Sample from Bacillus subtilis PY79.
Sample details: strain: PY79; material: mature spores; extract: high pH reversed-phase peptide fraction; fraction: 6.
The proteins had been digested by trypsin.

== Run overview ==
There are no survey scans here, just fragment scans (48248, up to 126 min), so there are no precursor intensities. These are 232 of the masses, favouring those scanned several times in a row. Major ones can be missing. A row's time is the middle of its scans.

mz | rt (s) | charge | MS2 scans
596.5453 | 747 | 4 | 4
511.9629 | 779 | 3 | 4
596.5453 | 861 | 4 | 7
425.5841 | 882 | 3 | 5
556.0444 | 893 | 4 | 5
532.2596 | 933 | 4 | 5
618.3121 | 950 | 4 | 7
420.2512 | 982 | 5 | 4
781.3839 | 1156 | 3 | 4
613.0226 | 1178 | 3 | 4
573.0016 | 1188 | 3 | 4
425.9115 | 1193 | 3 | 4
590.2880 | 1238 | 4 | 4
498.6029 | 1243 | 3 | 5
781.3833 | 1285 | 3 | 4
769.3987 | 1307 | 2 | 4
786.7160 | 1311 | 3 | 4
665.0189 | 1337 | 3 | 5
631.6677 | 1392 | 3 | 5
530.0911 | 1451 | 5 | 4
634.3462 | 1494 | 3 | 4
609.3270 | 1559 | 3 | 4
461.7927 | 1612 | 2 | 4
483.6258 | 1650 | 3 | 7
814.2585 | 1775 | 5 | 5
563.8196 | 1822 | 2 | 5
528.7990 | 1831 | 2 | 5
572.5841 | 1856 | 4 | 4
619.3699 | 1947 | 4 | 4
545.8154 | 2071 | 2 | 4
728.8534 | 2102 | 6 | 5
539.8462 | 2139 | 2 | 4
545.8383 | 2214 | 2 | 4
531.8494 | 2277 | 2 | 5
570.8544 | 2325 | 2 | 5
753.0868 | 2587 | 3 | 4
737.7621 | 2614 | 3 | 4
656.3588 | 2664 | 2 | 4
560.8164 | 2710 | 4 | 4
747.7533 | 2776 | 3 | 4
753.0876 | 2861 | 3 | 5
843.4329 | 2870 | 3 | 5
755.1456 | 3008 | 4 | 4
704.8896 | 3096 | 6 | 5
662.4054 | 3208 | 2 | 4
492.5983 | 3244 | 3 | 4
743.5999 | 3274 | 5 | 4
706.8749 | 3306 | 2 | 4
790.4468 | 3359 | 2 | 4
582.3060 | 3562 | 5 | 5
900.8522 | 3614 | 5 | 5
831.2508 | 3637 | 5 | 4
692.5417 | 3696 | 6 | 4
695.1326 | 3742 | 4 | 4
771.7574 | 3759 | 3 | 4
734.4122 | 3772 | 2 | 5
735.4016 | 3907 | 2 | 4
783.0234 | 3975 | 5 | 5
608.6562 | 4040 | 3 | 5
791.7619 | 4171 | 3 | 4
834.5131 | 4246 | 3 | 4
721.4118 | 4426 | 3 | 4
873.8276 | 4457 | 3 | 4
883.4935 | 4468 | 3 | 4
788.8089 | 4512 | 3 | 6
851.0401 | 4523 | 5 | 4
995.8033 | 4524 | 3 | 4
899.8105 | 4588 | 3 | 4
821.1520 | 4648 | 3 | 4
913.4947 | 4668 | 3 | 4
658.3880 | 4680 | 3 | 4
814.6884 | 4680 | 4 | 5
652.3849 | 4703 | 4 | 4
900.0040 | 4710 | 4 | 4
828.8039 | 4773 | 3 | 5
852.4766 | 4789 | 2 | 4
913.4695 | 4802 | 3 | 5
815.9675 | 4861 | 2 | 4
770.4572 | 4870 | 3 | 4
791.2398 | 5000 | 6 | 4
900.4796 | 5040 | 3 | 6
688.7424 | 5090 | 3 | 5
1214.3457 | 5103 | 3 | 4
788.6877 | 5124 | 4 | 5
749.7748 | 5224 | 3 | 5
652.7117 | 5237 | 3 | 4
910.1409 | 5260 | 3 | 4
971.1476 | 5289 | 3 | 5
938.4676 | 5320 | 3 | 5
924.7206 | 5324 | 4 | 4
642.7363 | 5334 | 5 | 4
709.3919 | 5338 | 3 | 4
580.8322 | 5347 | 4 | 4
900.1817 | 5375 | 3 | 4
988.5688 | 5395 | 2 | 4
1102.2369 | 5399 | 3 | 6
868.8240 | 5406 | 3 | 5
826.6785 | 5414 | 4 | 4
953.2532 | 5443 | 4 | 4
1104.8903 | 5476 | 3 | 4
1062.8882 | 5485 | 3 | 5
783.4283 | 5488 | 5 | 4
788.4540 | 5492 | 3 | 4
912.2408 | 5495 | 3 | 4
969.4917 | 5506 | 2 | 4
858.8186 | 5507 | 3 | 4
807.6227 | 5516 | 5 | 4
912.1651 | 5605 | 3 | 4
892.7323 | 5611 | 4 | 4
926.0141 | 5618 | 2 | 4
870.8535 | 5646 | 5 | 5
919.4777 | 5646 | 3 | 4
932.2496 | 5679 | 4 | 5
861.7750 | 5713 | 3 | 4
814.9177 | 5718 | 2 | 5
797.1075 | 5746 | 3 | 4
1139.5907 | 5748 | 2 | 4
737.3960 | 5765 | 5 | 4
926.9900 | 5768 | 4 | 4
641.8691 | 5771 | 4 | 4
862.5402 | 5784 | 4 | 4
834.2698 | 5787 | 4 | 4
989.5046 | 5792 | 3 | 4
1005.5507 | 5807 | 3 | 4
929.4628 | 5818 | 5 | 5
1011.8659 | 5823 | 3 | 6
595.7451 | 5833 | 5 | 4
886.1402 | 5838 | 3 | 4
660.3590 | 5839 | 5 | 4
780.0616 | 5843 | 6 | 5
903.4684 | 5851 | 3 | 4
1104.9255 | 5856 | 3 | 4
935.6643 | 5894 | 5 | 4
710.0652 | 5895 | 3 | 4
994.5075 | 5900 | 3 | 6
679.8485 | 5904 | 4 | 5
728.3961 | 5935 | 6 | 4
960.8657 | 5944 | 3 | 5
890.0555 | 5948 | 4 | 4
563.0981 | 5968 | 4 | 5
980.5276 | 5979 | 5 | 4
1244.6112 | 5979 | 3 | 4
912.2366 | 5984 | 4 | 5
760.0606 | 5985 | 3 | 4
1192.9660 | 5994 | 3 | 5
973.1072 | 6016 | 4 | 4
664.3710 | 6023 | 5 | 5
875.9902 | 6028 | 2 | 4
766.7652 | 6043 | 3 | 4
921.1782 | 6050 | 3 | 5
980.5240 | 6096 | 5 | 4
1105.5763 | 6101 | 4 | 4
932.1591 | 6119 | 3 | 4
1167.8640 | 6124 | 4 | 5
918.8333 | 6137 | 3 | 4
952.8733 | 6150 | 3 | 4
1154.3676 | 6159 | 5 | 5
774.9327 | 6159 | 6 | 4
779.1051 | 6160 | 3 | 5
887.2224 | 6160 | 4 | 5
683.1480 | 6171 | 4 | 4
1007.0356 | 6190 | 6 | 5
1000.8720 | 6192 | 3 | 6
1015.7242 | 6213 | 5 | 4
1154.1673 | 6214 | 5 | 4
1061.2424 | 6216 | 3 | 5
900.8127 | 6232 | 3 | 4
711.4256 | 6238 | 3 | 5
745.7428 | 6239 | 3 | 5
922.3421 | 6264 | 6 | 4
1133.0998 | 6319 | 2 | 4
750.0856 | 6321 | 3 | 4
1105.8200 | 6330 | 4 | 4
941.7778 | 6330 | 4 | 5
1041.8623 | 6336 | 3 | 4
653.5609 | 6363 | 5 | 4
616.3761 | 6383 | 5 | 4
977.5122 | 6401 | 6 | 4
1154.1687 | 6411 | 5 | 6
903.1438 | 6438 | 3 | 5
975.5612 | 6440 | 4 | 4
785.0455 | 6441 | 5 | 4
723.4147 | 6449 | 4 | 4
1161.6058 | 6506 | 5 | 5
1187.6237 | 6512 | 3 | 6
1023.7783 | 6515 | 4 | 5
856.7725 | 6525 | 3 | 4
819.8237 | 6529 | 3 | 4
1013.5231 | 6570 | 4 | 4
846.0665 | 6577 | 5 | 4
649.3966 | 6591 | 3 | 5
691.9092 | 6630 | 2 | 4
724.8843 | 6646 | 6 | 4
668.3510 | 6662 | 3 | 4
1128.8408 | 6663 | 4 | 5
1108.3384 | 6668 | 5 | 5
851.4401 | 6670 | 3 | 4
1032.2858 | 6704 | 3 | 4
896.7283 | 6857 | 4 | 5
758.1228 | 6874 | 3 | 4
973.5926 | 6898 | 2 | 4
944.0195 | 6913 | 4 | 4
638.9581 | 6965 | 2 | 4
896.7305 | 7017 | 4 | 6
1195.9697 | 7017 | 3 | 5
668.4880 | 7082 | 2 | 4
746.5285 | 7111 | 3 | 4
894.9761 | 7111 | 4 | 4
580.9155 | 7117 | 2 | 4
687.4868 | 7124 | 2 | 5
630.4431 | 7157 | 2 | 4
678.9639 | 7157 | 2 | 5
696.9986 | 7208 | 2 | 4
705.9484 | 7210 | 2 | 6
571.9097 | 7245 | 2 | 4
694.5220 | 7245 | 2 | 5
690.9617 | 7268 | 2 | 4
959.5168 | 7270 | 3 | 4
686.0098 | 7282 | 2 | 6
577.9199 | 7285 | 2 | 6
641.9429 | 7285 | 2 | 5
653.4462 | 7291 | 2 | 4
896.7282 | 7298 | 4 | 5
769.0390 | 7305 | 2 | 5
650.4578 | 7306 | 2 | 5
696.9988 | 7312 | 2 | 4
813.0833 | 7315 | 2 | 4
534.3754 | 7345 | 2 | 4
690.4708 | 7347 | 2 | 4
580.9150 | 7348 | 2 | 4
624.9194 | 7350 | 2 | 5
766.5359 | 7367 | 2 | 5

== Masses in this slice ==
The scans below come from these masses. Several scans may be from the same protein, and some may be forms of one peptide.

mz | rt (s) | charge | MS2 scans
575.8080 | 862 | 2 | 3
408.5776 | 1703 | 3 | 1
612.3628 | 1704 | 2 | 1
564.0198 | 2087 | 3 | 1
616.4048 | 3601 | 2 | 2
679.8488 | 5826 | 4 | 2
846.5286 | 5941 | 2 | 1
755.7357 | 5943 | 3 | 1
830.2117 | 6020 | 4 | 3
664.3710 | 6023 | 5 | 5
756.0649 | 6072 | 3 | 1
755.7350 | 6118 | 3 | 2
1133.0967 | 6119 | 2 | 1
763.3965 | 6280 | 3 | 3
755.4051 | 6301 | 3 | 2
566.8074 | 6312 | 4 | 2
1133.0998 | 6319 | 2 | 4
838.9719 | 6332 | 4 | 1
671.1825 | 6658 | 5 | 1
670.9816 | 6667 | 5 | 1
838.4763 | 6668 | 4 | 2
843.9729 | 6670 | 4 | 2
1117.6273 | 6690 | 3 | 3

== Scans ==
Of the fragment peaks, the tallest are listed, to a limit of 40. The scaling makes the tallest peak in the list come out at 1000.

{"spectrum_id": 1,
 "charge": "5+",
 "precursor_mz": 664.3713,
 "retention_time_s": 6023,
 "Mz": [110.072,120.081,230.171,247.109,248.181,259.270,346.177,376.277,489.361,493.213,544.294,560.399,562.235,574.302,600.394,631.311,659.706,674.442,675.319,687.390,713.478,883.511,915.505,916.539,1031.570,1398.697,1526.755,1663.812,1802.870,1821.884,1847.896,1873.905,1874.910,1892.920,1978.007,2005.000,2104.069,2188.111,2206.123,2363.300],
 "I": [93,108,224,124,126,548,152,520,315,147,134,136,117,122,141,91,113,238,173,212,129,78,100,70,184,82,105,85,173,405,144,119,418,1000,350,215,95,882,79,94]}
Fragment ions:
376.277	y1 +K[TMT6plex]
489.361	y2 +L
560.399	y3 +A
674.442	y4 +N
574.302	b3 +[TMT6plex]-ETN
687.390	b4 +I
883.511	b6 +PV
631.311	b15+++
2005.000	b16 +I
2104.069	b17 +V
1802.870	b14-H2O
1873.905	b15-H2O
2188.111	b18-NH3
110.072	immonium H
120.081	immonium F
230.171	cleaved tag
Candidate: [TMT6plex]-ETNIPVFHDDQHGTAIVTVAGLVNALK[TMT6plex]
Match confidence: 90%

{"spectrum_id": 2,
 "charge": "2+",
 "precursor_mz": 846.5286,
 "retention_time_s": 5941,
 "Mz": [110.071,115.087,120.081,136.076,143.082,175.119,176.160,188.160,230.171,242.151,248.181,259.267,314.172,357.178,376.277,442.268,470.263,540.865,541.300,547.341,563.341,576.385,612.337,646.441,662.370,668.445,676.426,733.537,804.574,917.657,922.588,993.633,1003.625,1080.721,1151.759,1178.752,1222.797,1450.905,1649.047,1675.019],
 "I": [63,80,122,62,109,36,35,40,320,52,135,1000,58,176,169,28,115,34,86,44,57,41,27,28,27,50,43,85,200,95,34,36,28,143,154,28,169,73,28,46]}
Fragment ions: none made
Candidate: none found

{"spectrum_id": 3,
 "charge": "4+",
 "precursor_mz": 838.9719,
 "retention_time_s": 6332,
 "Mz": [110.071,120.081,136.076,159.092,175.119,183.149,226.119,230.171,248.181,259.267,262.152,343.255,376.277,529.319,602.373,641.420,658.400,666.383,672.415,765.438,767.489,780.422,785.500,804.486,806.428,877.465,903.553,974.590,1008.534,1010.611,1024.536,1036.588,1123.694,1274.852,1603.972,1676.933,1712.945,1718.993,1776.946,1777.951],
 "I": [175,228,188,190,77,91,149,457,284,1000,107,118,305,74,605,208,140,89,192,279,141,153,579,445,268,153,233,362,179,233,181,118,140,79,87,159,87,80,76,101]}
Fragment ions:
376.277	y1 +K[TMT6plex]
1274.852	y7
1603.972	y10 +DVD
1718.993	y11 +N[Deamidated]
806.428	b6
877.465	b7 +A
1024.536	b8 +F
120.081	immonium F
230.171	cleaved tag
Candidate: [TMT6plex]-SFAGVDAFPIALNTN[Deamidated]DVDK[TMT6plex]IVETVK[TMT6plex] isolated at M+1
Match confidence: 60%
Competing matches: [TMT6plex]-SFAGVDAFPIALN[Deamidated]TNDVDK[TMT6plex]IVETVK[TMT6plex] isolated at M+1 (20%)

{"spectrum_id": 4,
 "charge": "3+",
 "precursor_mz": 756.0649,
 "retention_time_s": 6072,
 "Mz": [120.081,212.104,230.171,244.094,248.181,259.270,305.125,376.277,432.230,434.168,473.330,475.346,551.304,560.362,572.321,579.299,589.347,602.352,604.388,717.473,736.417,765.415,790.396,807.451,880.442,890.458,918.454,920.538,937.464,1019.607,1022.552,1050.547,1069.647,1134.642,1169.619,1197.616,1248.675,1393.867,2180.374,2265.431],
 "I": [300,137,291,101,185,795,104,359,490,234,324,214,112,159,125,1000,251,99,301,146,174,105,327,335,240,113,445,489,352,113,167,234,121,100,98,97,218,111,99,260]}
Fragment ions:
589.347	y5
736.417	y6 +F
807.451	y7 +A
920.538	y8 +L
1019.607	y9 +V
1134.642	y10 +N[Deamidated]
1248.675	y11 +N
432.230	b2 +[TMT6plex]-SD
579.299	b3 +F
790.396	b5 +PN
918.454	b6 +Q
572.321	y5-NH3
551.304	a3
890.458	a6
212.104	int(PN)
120.081	immonium F
230.171	cleaved tag
Candidate: [TMT6plex]-SDFPNQVNN[Deamidated]VLAFPGIFR isolated at M+1
Match confidence: 85%

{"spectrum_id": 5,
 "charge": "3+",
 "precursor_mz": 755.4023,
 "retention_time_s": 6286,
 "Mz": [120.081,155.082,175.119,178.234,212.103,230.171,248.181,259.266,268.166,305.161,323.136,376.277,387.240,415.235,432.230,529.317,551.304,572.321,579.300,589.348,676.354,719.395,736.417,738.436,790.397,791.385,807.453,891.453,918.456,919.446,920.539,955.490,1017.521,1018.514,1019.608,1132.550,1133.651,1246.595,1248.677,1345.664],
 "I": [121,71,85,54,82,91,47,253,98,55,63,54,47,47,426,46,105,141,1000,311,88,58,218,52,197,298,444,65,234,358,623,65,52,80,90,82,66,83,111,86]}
Fragment ions:
175.119	y1 +R
589.348	y5
736.417	y6 +F
807.453	y7 +A
920.539	y8 +L
1019.608	y9 +V
1133.651	y10 +N
432.230	b2 +[TMT6plex]-SD
579.300	b3 +F
676.354	b4 +P
790.397	b5 +N
918.456	b6 +Q
1017.521	b7 +V
305.161	y2-NH3
572.321	y5-NH3
719.395	y6-NH3
551.304	a3
155.082	int(PG)
212.103	int(PN)
268.166	int(PGI)
415.235	int(FPGI)
120.081	immonium F
230.171	cleaved tag
Candidate: [TMT6plex]-SDFPNQVNNVLAFPGIFR
Match confidence: 99%

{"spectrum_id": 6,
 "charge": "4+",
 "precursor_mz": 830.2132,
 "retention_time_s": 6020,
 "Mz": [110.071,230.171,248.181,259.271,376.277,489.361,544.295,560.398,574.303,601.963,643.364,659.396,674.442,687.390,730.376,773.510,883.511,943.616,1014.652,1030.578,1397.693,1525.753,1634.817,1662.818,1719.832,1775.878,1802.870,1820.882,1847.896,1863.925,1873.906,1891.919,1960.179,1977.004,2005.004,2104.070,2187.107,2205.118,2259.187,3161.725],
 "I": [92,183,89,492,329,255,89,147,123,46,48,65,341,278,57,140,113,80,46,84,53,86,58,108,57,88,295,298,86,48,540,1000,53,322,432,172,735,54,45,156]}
Same neutral mass as scan 1, in a different charge state and at about the same time. Shared peaks include scan 1's b4, b6, b16, b17, y1, y2, y3 and y4.
Fragment ions:
376.277	y1 +K[TMT6plex]
489.361	y2 +L
560.398	y3 +A
674.442	y4 +N
773.510	y5 +V
943.616	y7 +GL
1014.652	y8 +A
574.303	b3 +[TMT6plex]-ETN
687.390	b4 +I
883.511	b6 +PV
1030.578	b7 +F
1397.693	b10 +HDD
1525.753	b11 +Q
1662.818	b12 +H
1719.832	b13 +G
1820.882	b14 +T
1891.919	b15 +A
2005.004	b16 +I
2104.070	b17 +V
2205.118	b18 +T
1802.870	b14-H2O
1873.906	b15-H2O
2187.107	b18-H2O
659.396	a4
1634.817	a12
1863.925	a15
1977.004	a16
110.071	immonium H
230.171	cleaved tag
Candidate: [TMT6plex]-ETNIPVFHDDQHGTAIVTVAGLVNALK[TMT6plex]
Match confidence: 99%

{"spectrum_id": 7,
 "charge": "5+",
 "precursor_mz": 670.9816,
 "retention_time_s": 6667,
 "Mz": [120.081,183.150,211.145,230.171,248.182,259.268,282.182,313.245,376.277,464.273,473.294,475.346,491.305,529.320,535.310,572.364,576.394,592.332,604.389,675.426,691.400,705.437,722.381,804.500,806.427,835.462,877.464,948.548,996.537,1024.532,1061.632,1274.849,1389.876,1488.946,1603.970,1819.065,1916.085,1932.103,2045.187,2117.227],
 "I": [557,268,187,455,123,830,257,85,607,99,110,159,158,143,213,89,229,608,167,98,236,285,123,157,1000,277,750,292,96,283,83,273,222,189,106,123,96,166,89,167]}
Fragment ions:
376.277	y1 +K[TMT6plex]
475.346	y2 +V
576.394	y3 +T
705.437	y4 +E
804.500	y5 +V
1274.849	y7 +K[TMT6plex]I
1389.876	y8 +D
1488.946	y9 +V
1603.970	y10 +D
1819.065	y12 +TN
2117.227	y15 +ALN
464.273	b2 +[TMT6plex]-SF
535.310	b3 +A
592.332	b4 +G
691.400	b5 +V
806.427	b6 +D
877.464	b7 +A
1024.532	b8 +F
1916.085	y13-NH3
996.537	a8
183.150	int(PI-CO)
211.145	int(PI)
282.182	int(PIA)
473.294	int(DK[TMT6plex])
572.364	int(VDK[TMT6plex])
120.081	immonium F
230.171	cleaved tag
Candidate: [TMT6plex]-SFAGVDAFPIALNTNDVDK[TMT6plex]IVETVK[TMT6plex]
Match confidence: 99%
Probably co-isolated: [TMT6plex]-IM[Oxidation]TMLLIM[Oxidation]EALDK[TMT6plex], 3+, precursor 671.38. Ions: y2 491.305, y3 604.389, y4 675.426, b4 722.381, b5 835.462, b6 948.548, b7 1061.632

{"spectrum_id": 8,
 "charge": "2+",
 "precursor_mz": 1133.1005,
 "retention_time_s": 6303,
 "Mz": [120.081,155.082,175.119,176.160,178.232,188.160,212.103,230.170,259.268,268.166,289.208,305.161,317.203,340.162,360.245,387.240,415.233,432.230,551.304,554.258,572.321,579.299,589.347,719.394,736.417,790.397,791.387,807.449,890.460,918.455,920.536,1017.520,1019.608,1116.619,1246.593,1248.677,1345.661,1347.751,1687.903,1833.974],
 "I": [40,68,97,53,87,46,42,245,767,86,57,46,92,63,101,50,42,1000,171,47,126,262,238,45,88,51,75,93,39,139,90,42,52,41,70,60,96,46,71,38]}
Against scan 5, the neutral mass is about 1.00 Da heavier. Recurring here: that scan's b6, b7, y1, y5, y6, y7, y8 and y9.
Fragment ions:
175.119	y1 +R
589.347	y5
736.417	y6 +F
807.449	y7 +A
920.536	y8 +L
1019.608	y9 +V
1248.677	y11 +NN[Deamidated]
1347.751	y12 +V
1833.974	y16
317.203	b1 +[TMT6plex]-S
432.230	b2 +D
579.299	b3 +F
790.397	b5 +PN
918.455	b6 +Q
1017.520	b7 +V
1246.593	b9 +NN[Deamidated]
1345.661	b10 +V
305.161	y2-NH3
572.321	y5-NH3
719.394	y6-NH3
289.208	a1
551.304	a3
890.460	a6
155.082	int(PG)
212.103	int(PN)
268.166	int(PGI)
340.162	int(PNQ)
415.233	int(FPGI)
120.081	immonium F
230.170	cleaved tag
Candidate: [TMT6plex]-SDFPNQVNN[Deamidated]VLAFPGIFR
Match confidence: 55%
Competing matches: [TMT6plex]-SDFPNQVN[Deamidated]NVLAFPGIFR (45%)

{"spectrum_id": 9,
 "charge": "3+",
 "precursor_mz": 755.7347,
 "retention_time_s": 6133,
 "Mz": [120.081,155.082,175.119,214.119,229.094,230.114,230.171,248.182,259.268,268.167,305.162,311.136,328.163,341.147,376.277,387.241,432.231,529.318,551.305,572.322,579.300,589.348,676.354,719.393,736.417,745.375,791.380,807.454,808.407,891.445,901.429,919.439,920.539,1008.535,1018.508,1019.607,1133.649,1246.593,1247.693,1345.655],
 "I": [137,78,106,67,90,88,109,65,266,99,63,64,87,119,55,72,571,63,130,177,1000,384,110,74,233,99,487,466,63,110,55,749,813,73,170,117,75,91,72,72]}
Compared with scan 5, this peptide measures about 1.00 Da heavier. Recurring here: that scan's b4, y1, y5, y6, y7, y8, y9 and y10. Moved by the same mass: scan 5's b5 to 791.380, b6 to 919.439, b7 to 1018.508.
Fragment ions:
175.119	y1 +R
589.348	y5
736.417	y6 +F
807.454	y7 +A
920.539	y8 +L
1019.607	y9 +V
1133.649	y10 +N
1247.693	y11 +N
432.231	b2 +[TMT6plex]-SD
579.300	b3 +F
676.354	b4 +P
791.380	b5 +N[Deamidated]
919.439	b6 +Q
1018.508	b7 +V
1246.593	b9 +NN
1345.655	b10 +V
305.162	y2-NH3
572.322	y5-NH3
719.393	y6-NH3
901.429	b6-H2O
551.305	a3
891.445	a6
155.082	int(PG)
214.119	int(VN)
229.094	int(NN)
268.167	int(PGI)
328.163	int(VNN)
341.147	int(PN[Deamidated]Q)
120.081	immonium F
230.171	cleaved tag
Candidate: [TMT6plex]-SDFPN[Deamidated]QVNNVLAFPGIFR
Match confidence: 98%

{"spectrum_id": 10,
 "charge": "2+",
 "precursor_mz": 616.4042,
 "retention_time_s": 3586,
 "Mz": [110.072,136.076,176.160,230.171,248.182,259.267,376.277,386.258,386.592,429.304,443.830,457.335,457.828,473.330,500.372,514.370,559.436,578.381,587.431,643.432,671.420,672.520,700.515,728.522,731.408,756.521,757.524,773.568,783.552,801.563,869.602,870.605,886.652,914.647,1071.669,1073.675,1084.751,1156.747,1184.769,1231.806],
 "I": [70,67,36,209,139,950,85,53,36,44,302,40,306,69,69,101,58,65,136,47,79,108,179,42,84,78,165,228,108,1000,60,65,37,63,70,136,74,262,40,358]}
Fragment ions:
587.431	b1 +[TMT6plex]-K[TMT6plex]
700.515	b2 +L
801.563	b3 +T
914.647	b4 +I
457.828	b4++
514.370	b5++ +I
1084.751	b6 +G
783.552	b3-H2O
559.436	a1
672.520	a2
773.568	a3
886.652	a4
1231.806	p
230.171	cleaved tag
Candidate: [TMT6plex]-K[TMT6plex]LTIIGE
Match confidence: 95%

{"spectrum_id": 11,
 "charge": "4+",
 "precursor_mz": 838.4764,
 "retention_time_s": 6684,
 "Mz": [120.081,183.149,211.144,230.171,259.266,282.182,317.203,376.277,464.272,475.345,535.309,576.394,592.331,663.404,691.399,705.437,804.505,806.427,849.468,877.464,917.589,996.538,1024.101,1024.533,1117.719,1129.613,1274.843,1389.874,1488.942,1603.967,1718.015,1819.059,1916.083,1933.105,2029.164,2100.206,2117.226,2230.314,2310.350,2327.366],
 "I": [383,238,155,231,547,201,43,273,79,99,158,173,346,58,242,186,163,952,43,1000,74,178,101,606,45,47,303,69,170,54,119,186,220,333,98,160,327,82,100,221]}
Same neutral mass as scan 7, at another charge and at about the same time. The peaks in common include that scan's y4, y5, y7, y8, y9, y10, y12 and y15.
Fragment ions:
376.277	y1 +K[TMT6plex]
475.345	y2 +V
576.394	y3 +T
705.437	y4 +E
804.505	y5 +V
917.589	y6 +I
1274.843	y7 +K[TMT6plex]
1389.874	y8 +D
1488.942	y9 +V
1603.967	y10 +D
1718.015	y11 +N
1819.059	y12 +T
1933.105	y13 +N
2117.226	y15 +AL
2230.314	y16 +I
2327.366	y17 +P
317.203	b1 +[TMT6plex]-S
464.272	b2 +F
535.309	b3 +A
592.331	b4 +G
691.399	b5 +V
806.427	b6 +D
877.464	b7 +A
1024.533	b8 +F
1916.083	y13-NH3
2029.164	y14-NH3
2100.206	y15-NH3
2310.350	y17-NH3
663.404	a5
849.468	a7
996.538	a8
183.149	int(PI-CO)
211.144	int(PI)
282.182	int(PIA)
120.081	immonium F
230.171	cleaved tag
Candidate: [TMT6plex]-SFAGVDAFPIALNTNDVDK[TMT6plex]IVETVK[TMT6plex]
Match confidence: 99%

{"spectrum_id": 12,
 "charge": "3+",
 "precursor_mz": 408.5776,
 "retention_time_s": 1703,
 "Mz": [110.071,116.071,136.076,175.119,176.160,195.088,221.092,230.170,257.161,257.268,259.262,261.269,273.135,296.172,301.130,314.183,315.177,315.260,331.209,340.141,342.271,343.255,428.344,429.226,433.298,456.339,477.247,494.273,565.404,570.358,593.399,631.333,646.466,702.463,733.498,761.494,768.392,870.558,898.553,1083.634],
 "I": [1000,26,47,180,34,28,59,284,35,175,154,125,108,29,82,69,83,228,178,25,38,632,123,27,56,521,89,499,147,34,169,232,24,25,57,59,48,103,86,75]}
Fragment ions:
175.119	y1 +R
331.209	y3 +GV
494.273	y4 +Y
631.333	y5 +H
768.392	y6 +H
343.255	b1 +[TMT6plex]-L
456.339	b2 +L
593.399	b3 +H
257.161	y2-NH3
314.183	y3-NH3
477.247	y4-NH3
315.260	a1
428.344	a2
565.404	a3
221.092	int(YG)
273.135	int(HY-CO)
301.130	int(HY)
110.071	immonium H
136.076	immonium Y
230.170	cleaved tag
Candidate: [TMT6plex]-LLHHYGVR
Match confidence: 99%

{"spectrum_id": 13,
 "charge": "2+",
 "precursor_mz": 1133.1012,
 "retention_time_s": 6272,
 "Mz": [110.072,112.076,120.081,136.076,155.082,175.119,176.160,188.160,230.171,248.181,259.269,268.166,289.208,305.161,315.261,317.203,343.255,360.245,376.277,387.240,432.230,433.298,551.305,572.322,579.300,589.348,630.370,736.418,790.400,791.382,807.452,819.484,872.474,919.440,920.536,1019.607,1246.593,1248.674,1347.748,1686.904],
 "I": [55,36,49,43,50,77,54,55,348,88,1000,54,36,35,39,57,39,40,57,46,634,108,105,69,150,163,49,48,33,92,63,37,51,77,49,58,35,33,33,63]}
Same neutral mass as scan 9, at another charge, but 2 min later. A modification may sit on another residue here, which would move the fragments between the two sites. Shared peaks include scan 9's b3, b9, y1, y5, y6, y7, y8 and y9.
Fragment ions:
175.119	y1 +R
589.348	y5
736.418	y6 +F
807.452	y7 +A
920.536	y8 +L
1019.607	y9 +V
1248.674	y11 +NN[Deamidated]
1347.748	y12 +V
1686.904	y15 +PNQ
317.203	b1 +[TMT6plex]-S
432.230	b2 +D
579.300	b3 +F
790.400	b5 +PN
1246.593	b9
305.161	y2-NH3
572.322	y5-NH3
289.208	a1
551.305	a3
155.082	int(PG)
268.166	int(PGI)
120.081	immonium F
230.171	cleaved tag
Candidate: [TMT6plex]-SDFPNQVNN[Deamidated]VLAFPGIFR
Match confidence: 70%
Competing matches: [TMT6plex]-SDFPNQVN[Deamidated]NVLAFPGIFR (15%); [TMT6plex]-SDFPN[Deamidated]QVNNVLAFPGIFR (10%)

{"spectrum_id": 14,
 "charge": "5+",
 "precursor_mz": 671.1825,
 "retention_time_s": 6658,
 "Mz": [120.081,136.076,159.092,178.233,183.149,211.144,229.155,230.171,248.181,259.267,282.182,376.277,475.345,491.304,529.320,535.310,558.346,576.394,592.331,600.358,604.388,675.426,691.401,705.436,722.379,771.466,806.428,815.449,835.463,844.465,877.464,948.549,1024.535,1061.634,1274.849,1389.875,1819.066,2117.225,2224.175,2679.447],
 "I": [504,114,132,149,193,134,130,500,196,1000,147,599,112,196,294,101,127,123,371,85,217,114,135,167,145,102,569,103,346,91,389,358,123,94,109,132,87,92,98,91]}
Fragment ions:
376.277	y1 +K[TMT6plex]
475.345	y2 +V
576.394	y3 +T
705.436	y4 +E
1274.849	y7 +K[TMT6plex]IV
1389.875	y8 +D
1819.066	y12
2117.225	y15 +ALN
535.310	b3 +[TMT6plex]-SFA
592.331	b4 +G
691.401	b5 +V
806.428	b6 +D
877.464	b7 +A
1024.535	b8 +F
183.149	int(PI-CO)
211.144	int(PI)
282.182	int(PIA)
120.081	immonium F
230.171	cleaved tag
Candidate: [TMT6plex]-SFAGVDAFPIALNTNDVDK[TMT6plex]IVETVK[TMT6plex] isolated at M+1
Match confidence: 95%

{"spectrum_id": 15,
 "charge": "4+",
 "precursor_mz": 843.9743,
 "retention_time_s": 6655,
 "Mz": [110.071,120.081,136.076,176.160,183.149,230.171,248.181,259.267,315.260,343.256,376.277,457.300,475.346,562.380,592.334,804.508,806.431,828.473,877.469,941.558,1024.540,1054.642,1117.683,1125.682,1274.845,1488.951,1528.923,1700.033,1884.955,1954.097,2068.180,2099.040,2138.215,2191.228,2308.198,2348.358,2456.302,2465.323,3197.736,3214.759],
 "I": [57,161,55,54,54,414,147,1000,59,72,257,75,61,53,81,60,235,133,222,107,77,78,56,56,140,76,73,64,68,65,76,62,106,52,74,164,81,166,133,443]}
Fragment ions:
376.277	y1 +K[TMT6plex]
475.346	y2 +V
804.508	y5 +VET
1274.845	y7 +K[TMT6plex]I
1488.951	y9 +VD
2068.180	y14
592.334	b4
806.431	b6 +VD
877.469	b7 +A
1024.540	b8 +F
1884.955	b16
2099.040	b18 +VD
2456.302	b19 +K[TMT6plex]
120.081	immonium F
230.171	cleaved tag
Candidate: [TMT6plex]-SFAGVDAFPIALNTNDVDK[TMT6plex]IVETVK[TMT6plex] and a sodium ion in place of a proton (+21.982 Da), position not fixed by the fragments
Match confidence: 40%

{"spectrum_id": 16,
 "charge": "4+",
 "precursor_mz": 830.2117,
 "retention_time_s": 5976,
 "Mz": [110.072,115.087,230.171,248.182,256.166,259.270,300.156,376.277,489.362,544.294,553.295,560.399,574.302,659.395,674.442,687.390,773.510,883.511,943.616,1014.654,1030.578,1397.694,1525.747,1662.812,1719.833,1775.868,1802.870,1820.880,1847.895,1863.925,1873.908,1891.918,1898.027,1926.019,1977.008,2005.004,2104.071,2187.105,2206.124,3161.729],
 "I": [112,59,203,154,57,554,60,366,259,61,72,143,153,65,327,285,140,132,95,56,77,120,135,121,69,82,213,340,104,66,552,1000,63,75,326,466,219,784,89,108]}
The same neutral mass as scan 1, in a different charge state. Recurring here: scan 1's b4, b6, b16, b17, y1, y2, y3 and y4.
Fragment ions:
376.277	y1 +K[TMT6plex]
489.362	y2 +L
560.399	y3 +A
674.442	y4 +N
773.510	y5 +V
943.616	y7 +GL
1014.654	y8 +A
574.302	b3 +[TMT6plex]-ETN
687.390	b4 +I
883.511	b6 +PV
1030.578	b7 +F
1397.694	b10 +HDD
1525.747	b11 +Q
1662.812	b12 +H
1719.833	b13 +G
1820.880	b14 +T
1891.918	b15 +A
2005.004	b16 +I
2104.071	b17 +V
1802.870	b14-H2O
1873.908	b15-H2O
2187.105	b18-H2O
659.395	a4
1863.925	a15
1977.008	a16
110.072	immonium H
230.171	cleaved tag
Candidate: [TMT6plex]-ETNIPVFHDDQHGTAIVTVAGLVNALK[TMT6plex]
Match confidence: 99%

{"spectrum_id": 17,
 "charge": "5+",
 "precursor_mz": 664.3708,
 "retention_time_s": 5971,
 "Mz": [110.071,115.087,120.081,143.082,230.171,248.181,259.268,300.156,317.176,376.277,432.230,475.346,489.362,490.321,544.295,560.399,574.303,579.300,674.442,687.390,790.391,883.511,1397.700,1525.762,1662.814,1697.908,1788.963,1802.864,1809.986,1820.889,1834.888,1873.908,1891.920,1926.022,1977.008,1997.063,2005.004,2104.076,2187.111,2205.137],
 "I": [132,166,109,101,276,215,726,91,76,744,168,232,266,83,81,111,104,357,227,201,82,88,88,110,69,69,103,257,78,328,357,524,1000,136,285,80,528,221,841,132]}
Same neutral mass as scan 16, in a different charge state and at about the same time. Shared peaks include scan 16's b14, b15, b16, b17, y1, y2, y3 and y4.
Fragment ions:
376.277	y1 +K[TMT6plex]
489.362	y2 +L
560.399	y3 +A
674.442	y4 +N
574.303	b3 +[TMT6plex]-ETN
687.390	b4 +I
883.511	b6 +PV
1397.700	b10
1525.762	b11 +Q
1662.814	b12 +H
1820.889	b14 +GT
1891.920	b15 +A
2005.004	b16 +I
2104.076	b17 +V
2205.137	b18 +T
1802.864	b14-H2O
1873.908	b15-H2O
2187.111	b18-H2O
1977.008	a16
110.071	immonium H
120.081	immonium F
230.171	cleaved tag
Candidate: [TMT6plex]-ETNIPVFHDDQHGTAIVTVAGLVNALK[TMT6plex]
Match confidence: 99%

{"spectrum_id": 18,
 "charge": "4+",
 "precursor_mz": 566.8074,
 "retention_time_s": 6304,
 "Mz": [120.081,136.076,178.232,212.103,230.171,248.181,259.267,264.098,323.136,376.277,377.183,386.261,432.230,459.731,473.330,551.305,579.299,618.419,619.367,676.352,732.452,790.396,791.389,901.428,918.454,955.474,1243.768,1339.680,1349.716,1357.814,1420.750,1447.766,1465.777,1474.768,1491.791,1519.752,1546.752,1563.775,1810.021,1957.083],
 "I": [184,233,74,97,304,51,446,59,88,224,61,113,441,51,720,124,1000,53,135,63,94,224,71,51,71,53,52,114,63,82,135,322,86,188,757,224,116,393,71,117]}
The same neutral mass as scan 5, in a different charge state and at about the same time. Recurring here: that scan's b2, b3, b4, b5 and b6.
Fragment ions:
432.230	b2 +[TMT6plex]-SD
579.299	b3 +F
676.352	b4 +P
790.396	b5 +N
918.454	b6 +Q
901.428	b6-NH3
551.305	a3
120.081	immonium F
230.171	cleaved tag
Candidate: [TMT6plex]-SDFPNQVNNVLAFPGIFR
Match confidence: 90%

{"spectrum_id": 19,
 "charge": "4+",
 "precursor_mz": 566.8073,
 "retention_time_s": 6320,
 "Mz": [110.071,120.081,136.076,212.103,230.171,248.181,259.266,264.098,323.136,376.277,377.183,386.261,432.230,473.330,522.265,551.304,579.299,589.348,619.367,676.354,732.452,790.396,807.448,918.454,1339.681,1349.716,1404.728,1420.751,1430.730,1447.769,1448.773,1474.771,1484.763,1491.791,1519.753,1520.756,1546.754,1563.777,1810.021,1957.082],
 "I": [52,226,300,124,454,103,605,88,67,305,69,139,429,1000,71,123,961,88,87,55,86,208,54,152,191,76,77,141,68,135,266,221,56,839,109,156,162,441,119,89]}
Same precursor as scan 18 and at about the same time. Shared peaks include that scan's b2, b3, b4, b5 and b6.
Fragment ions:
589.348	y5
807.448	y7 +AF
432.230	b2 +[TMT6plex]-SD
579.299	b3 +F
676.354	b4 +P
790.396	b5 +N
918.454	b6 +Q
551.304	a3
120.081	immonium F
230.171	cleaved tag
Candidate: [TMT6plex]-SDFPNQVNNVLAFPGIFR
Match confidence: 90%

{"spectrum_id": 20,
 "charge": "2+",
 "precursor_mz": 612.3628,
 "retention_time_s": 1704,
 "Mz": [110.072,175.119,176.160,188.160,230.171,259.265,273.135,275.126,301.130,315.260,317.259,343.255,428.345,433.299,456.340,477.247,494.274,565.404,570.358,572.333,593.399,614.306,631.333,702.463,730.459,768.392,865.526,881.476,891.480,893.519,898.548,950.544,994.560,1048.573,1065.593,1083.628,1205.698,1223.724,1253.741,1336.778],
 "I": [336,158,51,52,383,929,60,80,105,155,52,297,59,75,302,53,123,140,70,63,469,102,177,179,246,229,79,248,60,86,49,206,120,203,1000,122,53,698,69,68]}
Same neutral mass as scan 12, in a different charge state and at about the same time. Shared peaks include scan 12's b1, b2, b3, y1, y4, y5 and y6.
Fragment ions:
175.119	y1 +R
494.274	y4 +YGV
631.333	y5 +H
768.392	y6 +H
881.476	y7 +L
343.255	b1 +[TMT6plex]-L
456.340	b2 +L
593.399	b3 +H
730.459	b4 +H
893.519	b5 +Y
950.544	b6 +G
477.247	y4-NH3
614.306	y5-NH3
315.260	a1
428.345	a2
565.404	a3
702.463	a4
865.526	a5
1223.724	p
273.135	int(HY-CO)
275.126	int(HH)
301.130	int(HY)
110.072	immonium H
230.171	cleaved tag
Candidate: [TMT6plex]-LLHHYGVR
Match confidence: 99%
Probably co-isolated: [TMT6plex]-SK[TMT6plex]SHANIGTIGHVDHGK[TMT6plex], 4+, precursor 612.10. Ions: y2 433.299, y3 570.358, b4 898.548, b6 1083.628, b8 1253.741

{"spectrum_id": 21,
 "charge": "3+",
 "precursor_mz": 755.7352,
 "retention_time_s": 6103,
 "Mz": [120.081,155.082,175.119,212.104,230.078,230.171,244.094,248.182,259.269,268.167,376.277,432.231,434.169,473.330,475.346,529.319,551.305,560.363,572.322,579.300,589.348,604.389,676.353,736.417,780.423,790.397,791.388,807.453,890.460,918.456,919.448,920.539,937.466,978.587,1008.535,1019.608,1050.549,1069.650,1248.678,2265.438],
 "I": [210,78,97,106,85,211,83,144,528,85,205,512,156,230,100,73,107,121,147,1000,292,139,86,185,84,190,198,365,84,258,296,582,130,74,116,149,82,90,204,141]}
Fragment ions:
175.119	y1 +R
589.348	y5
736.417	y6 +F
807.453	y7 +A
920.539	y8 +L
1019.608	y9 +V
1248.678	y11 +NN[Deamidated]
432.231	b2 +[TMT6plex]-SD
579.300	b3 +F
676.353	b4 +P
790.397	b5 +N
918.456	b6 +Q
572.322	y5-NH3
551.305	a3
890.460	a6
155.082	int(PG)
212.104	int(PN)
230.078	int(NN[Deamidated])
268.167	int(PGI)
120.081	immonium F
230.171	cleaved tag
Candidate: [TMT6plex]-SDFPNQVNN[Deamidated]VLAFPGIFR
Match confidence: 50%
Competing matches: [TMT6plex]-SDFPNQVN[Deamidated]NVLAFPGIFR (50%)

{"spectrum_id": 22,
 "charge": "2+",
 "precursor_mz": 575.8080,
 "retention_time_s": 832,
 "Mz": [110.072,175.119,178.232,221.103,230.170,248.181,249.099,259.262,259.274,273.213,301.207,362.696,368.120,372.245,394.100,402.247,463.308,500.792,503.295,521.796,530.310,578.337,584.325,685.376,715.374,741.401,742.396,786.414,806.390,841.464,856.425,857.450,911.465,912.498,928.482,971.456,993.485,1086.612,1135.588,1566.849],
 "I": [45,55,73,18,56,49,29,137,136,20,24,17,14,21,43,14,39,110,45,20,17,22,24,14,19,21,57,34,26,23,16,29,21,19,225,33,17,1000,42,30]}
Fragment ions:
175.119	y1 +R
402.247	y4 +GVA
503.295	y5 +T
301.207	b1 +[TMT6plex]-A
372.245	b2 +A
806.390	b6
715.374	y7-CH4SO
786.414	y8-CH4SO
584.325	b4-CH4SO
685.376	b5-CH4SO
742.396	b6-CH4SO
841.464	b7-CH4SO
912.498	b8-CH4SO
273.213	a1
230.170	cleaved tag
Candidate: [TMT6plex]-AAM[Oxidation]ETGVAR
Match confidence: 90%

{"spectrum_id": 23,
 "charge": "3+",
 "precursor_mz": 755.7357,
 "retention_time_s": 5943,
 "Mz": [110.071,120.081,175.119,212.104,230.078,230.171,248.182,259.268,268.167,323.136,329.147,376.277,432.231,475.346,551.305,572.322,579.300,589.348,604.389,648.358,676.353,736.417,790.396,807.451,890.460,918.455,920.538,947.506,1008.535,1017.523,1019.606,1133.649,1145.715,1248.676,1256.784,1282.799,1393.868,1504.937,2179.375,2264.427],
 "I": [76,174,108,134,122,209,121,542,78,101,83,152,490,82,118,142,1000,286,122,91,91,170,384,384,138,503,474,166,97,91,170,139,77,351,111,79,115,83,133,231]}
Same precursor as scan 9, but 3 min earlier. A modification may sit on another residue here, which would move the fragments between the two sites. Shared peaks include scan 9's b4, y1, y5, y6, y7, y8, y9 and y10.
Fragment ions:
175.119	y1 +R
589.348	y5
736.417	y6 +F
807.451	y7 +A
920.538	y8 +L
1019.606	y9 +V
1133.649	y10 +N
1248.676	y11 +N[Deamidated]
432.231	b2 +[TMT6plex]-SD
579.300	b3 +F
676.353	b4 +P
790.396	b5 +N
918.455	b6 +Q
1017.523	b7 +V
572.322	y5-NH3
551.305	a3
648.358	a4
890.460	a6
212.104	int(PN)
230.078	int(N[Deamidated]N)
268.167	int(PGI)
329.147	int(VN[Deamidated]N)
120.081	immonium F
230.171	cleaved tag
Candidate: [TMT6plex]-SDFPNQVN[Deamidated]NVLAFPGIFR
Match confidence: 95%

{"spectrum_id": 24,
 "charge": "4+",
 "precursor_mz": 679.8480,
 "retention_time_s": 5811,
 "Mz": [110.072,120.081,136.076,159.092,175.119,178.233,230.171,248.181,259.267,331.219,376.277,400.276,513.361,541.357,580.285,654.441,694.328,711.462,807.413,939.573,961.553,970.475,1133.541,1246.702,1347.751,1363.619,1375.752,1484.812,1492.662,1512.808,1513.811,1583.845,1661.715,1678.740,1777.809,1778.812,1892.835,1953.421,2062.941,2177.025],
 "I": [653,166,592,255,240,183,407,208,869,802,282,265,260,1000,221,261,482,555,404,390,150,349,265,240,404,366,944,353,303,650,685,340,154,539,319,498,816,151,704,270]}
Fragment ions: none made
Candidate: not identified

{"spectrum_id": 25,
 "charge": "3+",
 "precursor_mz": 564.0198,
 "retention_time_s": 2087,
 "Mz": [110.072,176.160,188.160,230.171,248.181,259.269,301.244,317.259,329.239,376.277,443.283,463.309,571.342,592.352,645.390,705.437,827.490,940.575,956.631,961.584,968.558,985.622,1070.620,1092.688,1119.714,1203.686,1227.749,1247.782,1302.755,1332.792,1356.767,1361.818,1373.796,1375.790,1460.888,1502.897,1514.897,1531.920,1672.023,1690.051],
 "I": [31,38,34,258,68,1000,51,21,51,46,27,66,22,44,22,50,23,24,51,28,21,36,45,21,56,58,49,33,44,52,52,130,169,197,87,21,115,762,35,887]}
Fragment ions:
376.277	y1 +K[TMT6plex]
463.309	y2 +S
592.352	y3 +E
705.437	y4 +L
1119.714	y6 +GK[TMT6plex]
1247.782	y7 +Q
1361.818	y8 +N
329.239	b1 +[TMT6plex]-V
443.283	b2 +N
571.342	b3 +Q
985.622	b5 +GK[TMT6plex]
1227.749	b7 +LE
301.244	a1
1690.051	p
230.171	cleaved tag
Candidate: [TMT6plex]-VNQGK[TMT6plex]LESK[TMT6plex]
Match confidence: 90%

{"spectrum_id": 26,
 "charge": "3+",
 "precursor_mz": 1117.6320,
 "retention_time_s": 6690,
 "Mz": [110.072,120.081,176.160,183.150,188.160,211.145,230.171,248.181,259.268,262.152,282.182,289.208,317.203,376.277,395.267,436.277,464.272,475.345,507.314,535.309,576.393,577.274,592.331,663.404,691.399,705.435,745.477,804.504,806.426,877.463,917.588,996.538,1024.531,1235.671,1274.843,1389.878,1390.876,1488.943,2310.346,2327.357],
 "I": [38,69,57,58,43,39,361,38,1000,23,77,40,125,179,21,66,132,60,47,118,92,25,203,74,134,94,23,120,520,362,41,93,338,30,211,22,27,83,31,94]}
The same neutral mass as scan 11, at another charge and at about the same time. Shared peaks include that scan's y3, y4, y5, y6, y7, y8, y9 and y17.
Fragment ions:
376.277	y1 +K[TMT6plex]
475.345	y2 +V
576.393	y3 +T
705.435	y4 +E
804.504	y5 +V
917.588	y6 +I
1274.843	y7 +K[TMT6plex]
1389.878	y8 +D
1488.943	y9 +V
2327.357	y17
317.203	b1 +[TMT6plex]-S
464.272	b2 +F
535.309	b3 +A
592.331	b4 +G
691.399	b5 +V
806.426	b6 +D
877.463	b7 +A
1024.531	b8 +F
2310.346	y17-NH3
289.208	a1
436.277	a2
507.314	a3
663.404	a5
996.538	a8
183.150	int(PI-CO)
211.145	int(PI)
282.182	int(PIA)
395.267	int(PIAL)
120.081	immonium F
230.171	cleaved tag
1390.876	y8 13C
Candidate: [TMT6plex]-SFAGVDAFPIALNTNDVDK[TMT6plex]IVETVK[TMT6plex]
Match confidence: 99%

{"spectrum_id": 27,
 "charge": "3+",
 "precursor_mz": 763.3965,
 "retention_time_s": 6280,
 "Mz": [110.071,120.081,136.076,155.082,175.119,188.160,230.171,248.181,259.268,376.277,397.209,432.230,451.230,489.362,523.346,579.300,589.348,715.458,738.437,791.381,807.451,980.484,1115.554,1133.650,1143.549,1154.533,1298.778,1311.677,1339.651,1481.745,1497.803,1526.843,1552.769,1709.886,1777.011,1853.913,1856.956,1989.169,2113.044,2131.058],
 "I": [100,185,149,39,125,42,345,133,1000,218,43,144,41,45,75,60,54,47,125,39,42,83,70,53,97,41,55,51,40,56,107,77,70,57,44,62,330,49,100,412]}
Fragment ions: none made
Candidate: no confident match

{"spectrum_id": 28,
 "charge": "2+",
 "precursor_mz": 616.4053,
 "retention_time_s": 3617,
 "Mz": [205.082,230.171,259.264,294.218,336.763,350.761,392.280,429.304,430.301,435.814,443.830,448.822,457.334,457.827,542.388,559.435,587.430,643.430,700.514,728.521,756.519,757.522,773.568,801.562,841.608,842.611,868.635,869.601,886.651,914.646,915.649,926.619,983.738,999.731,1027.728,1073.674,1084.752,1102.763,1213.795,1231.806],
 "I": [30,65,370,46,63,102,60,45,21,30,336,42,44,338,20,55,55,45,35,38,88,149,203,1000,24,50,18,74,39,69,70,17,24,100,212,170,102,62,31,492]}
Same precursor as scan 10. Recurring here: scan 10's b1, b2, b3, b4, b4++ and b6.
Fragment ions:
205.082	y2 +GE
587.430	b1 +[TMT6plex]-K[TMT6plex]
700.514	b2 +L
801.562	b3 +T
914.646	b4 +I
457.827	b4++
1027.728	b5 +I
1084.752	b6 +G
448.822	b4-H2O++
559.435	a1
773.568	a3
886.651	a4
999.731	a5
1231.806	p
230.171	cleaved tag
915.649	b4 13C
Candidate: [TMT6plex]-K[TMT6plex]LTIIGE
Match confidence: 99%

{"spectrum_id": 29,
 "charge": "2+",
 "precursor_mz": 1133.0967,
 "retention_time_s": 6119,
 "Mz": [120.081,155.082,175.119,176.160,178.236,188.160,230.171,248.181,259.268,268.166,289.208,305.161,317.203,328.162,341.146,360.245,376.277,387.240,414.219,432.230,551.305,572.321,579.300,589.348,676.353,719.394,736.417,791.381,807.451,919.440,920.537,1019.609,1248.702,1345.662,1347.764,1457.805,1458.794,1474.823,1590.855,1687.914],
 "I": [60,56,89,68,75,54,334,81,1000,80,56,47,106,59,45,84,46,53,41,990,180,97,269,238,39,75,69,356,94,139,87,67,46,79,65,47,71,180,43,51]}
The same neutral mass as scan 9, in a different charge state and at about the same time. Shared peaks include that scan's b6, b10, y1, y5, y6, y7, y8 and y9.
Fragment ions:
175.119	y1 +R
589.348	y5
736.417	y6 +F
807.451	y7 +A
920.537	y8 +L
1019.609	y9 +V
1474.823	y13
317.203	b1 +[TMT6plex]-S
432.230	b2 +D
579.300	b3 +F
676.353	b4 +P
791.381	b5 +N[Deamidated]
919.440	b6 +Q
1345.662	b10
305.161	y2-NH3
572.321	y5-NH3
719.394	y6-NH3
1457.805	y13-NH3
414.219	b2-H2O
289.208	a1
551.305	a3
155.082	int(PG)
268.166	int(PGI)
328.162	int(VNN)
341.146	int(PN[Deamidated]Q)
120.081	immonium F
230.171	cleaved tag
Candidate: [TMT6plex]-SDFPN[Deamidated]QVNNVLAFPGIFR
Match confidence: 99%

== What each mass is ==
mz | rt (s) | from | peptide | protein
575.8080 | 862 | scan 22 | [TMT6plex]-AAM[Oxidation]ETGVAR | ytsJ
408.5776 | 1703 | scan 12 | [TMT6plex]-LLHHYGVR | ytsJ
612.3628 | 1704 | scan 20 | [TMT6plex]-LLHHYGVR | ytsJ
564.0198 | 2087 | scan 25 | [TMT6plex]-VNQGK[TMT6plex]LESK[TMT6plex] | ytsJ
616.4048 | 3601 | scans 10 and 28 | [TMT6plex]-K[TMT6plex]LTIIGE | ytsJ
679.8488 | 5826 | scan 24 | unassigned | -
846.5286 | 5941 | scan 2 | unassigned | -
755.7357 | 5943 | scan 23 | [TMT6plex]-SDFPNQVN[Deamidated]NVLAFPGIFR | ytsJ
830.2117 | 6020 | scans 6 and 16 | [TMT6plex]-ETNIPVFHDDQHGTAIVTVAGLVNALK[TMT6plex] | ytsJ
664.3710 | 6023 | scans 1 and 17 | [TMT6plex]-ETNIPVFHDDQHGTAIVTVAGLVNALK[TMT6plex] | ytsJ
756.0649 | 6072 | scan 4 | [TMT6plex]-SDFPNQVNN[Deamidated]VLAFPGIFR isolated at M+1 | ytsJ
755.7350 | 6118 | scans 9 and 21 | [TMT6plex]-SDFPN[Deamidated]QVNNVLAFPGIFR | ytsJ
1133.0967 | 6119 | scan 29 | [TMT6plex]-SDFPN[Deamidated]QVNNVLAFPGIFR | ytsJ
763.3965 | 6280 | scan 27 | unassigned | -
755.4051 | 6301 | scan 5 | [TMT6plex]-SDFPNQVNNVLAFPGIFR | ytsJ
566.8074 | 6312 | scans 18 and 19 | [TMT6plex]-SDFPNQVNNVLAFPGIFR | ytsJ
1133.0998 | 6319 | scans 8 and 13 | [TMT6plex]-SDFPNQVNN[Deamidated]VLAFPGIFR (site uncertain) | ytsJ
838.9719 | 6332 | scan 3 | [TMT6plex]-SFAGVDAFPIALNTN[Deamidated]DVDK[TMT6plex]IVETVK[TMT6plex] isolated at M+1 (uncertain) | ytsJ, if the peptide is right
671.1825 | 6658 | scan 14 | [TMT6plex]-SFAGVDAFPIALNTNDVDK[TMT6plex]IVETVK[TMT6plex] isolated at M+1 | ytsJ
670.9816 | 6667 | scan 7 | [TMT6plex]-SFAGVDAFPIALNTNDVDK[TMT6plex]IVETVK[TMT6plex] | ytsJ
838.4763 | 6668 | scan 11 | [TMT6plex]-SFAGVDAFPIALNTNDVDK[TMT6plex]IVETVK[TMT6plex] | ytsJ
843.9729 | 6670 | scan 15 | [TMT6plex]-SFAGVDAFPIALNTNDVDK[TMT6plex]IVETVK[TMT6plex] with a sodium ion in place of a proton (+21.982 Da) (unlocalised) (only a guess) | ytsJ, if the peptide is right
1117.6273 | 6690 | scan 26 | [TMT6plex]-SFAGVDAFPIALNTNDVDK[TMT6plex]IVETVK[TMT6plex] | ytsJ

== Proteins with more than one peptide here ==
- Scans 1, 4, 5, 6, 7, 8, 9, 10, 11, 12, 13, 14, 16, 17, 18, 19, 20, 21, 22, 23, 25, 26, 28 and 29: 7 peptides of Bifunctional malic/malolactic enzyme (ytsJ, O34962). These scans cover residues 13-21, 97-121, 150-176, 202-209, 309-326, 382-390 and 404-410 of its 410 residues. Scans 3 and 15 may belong here too.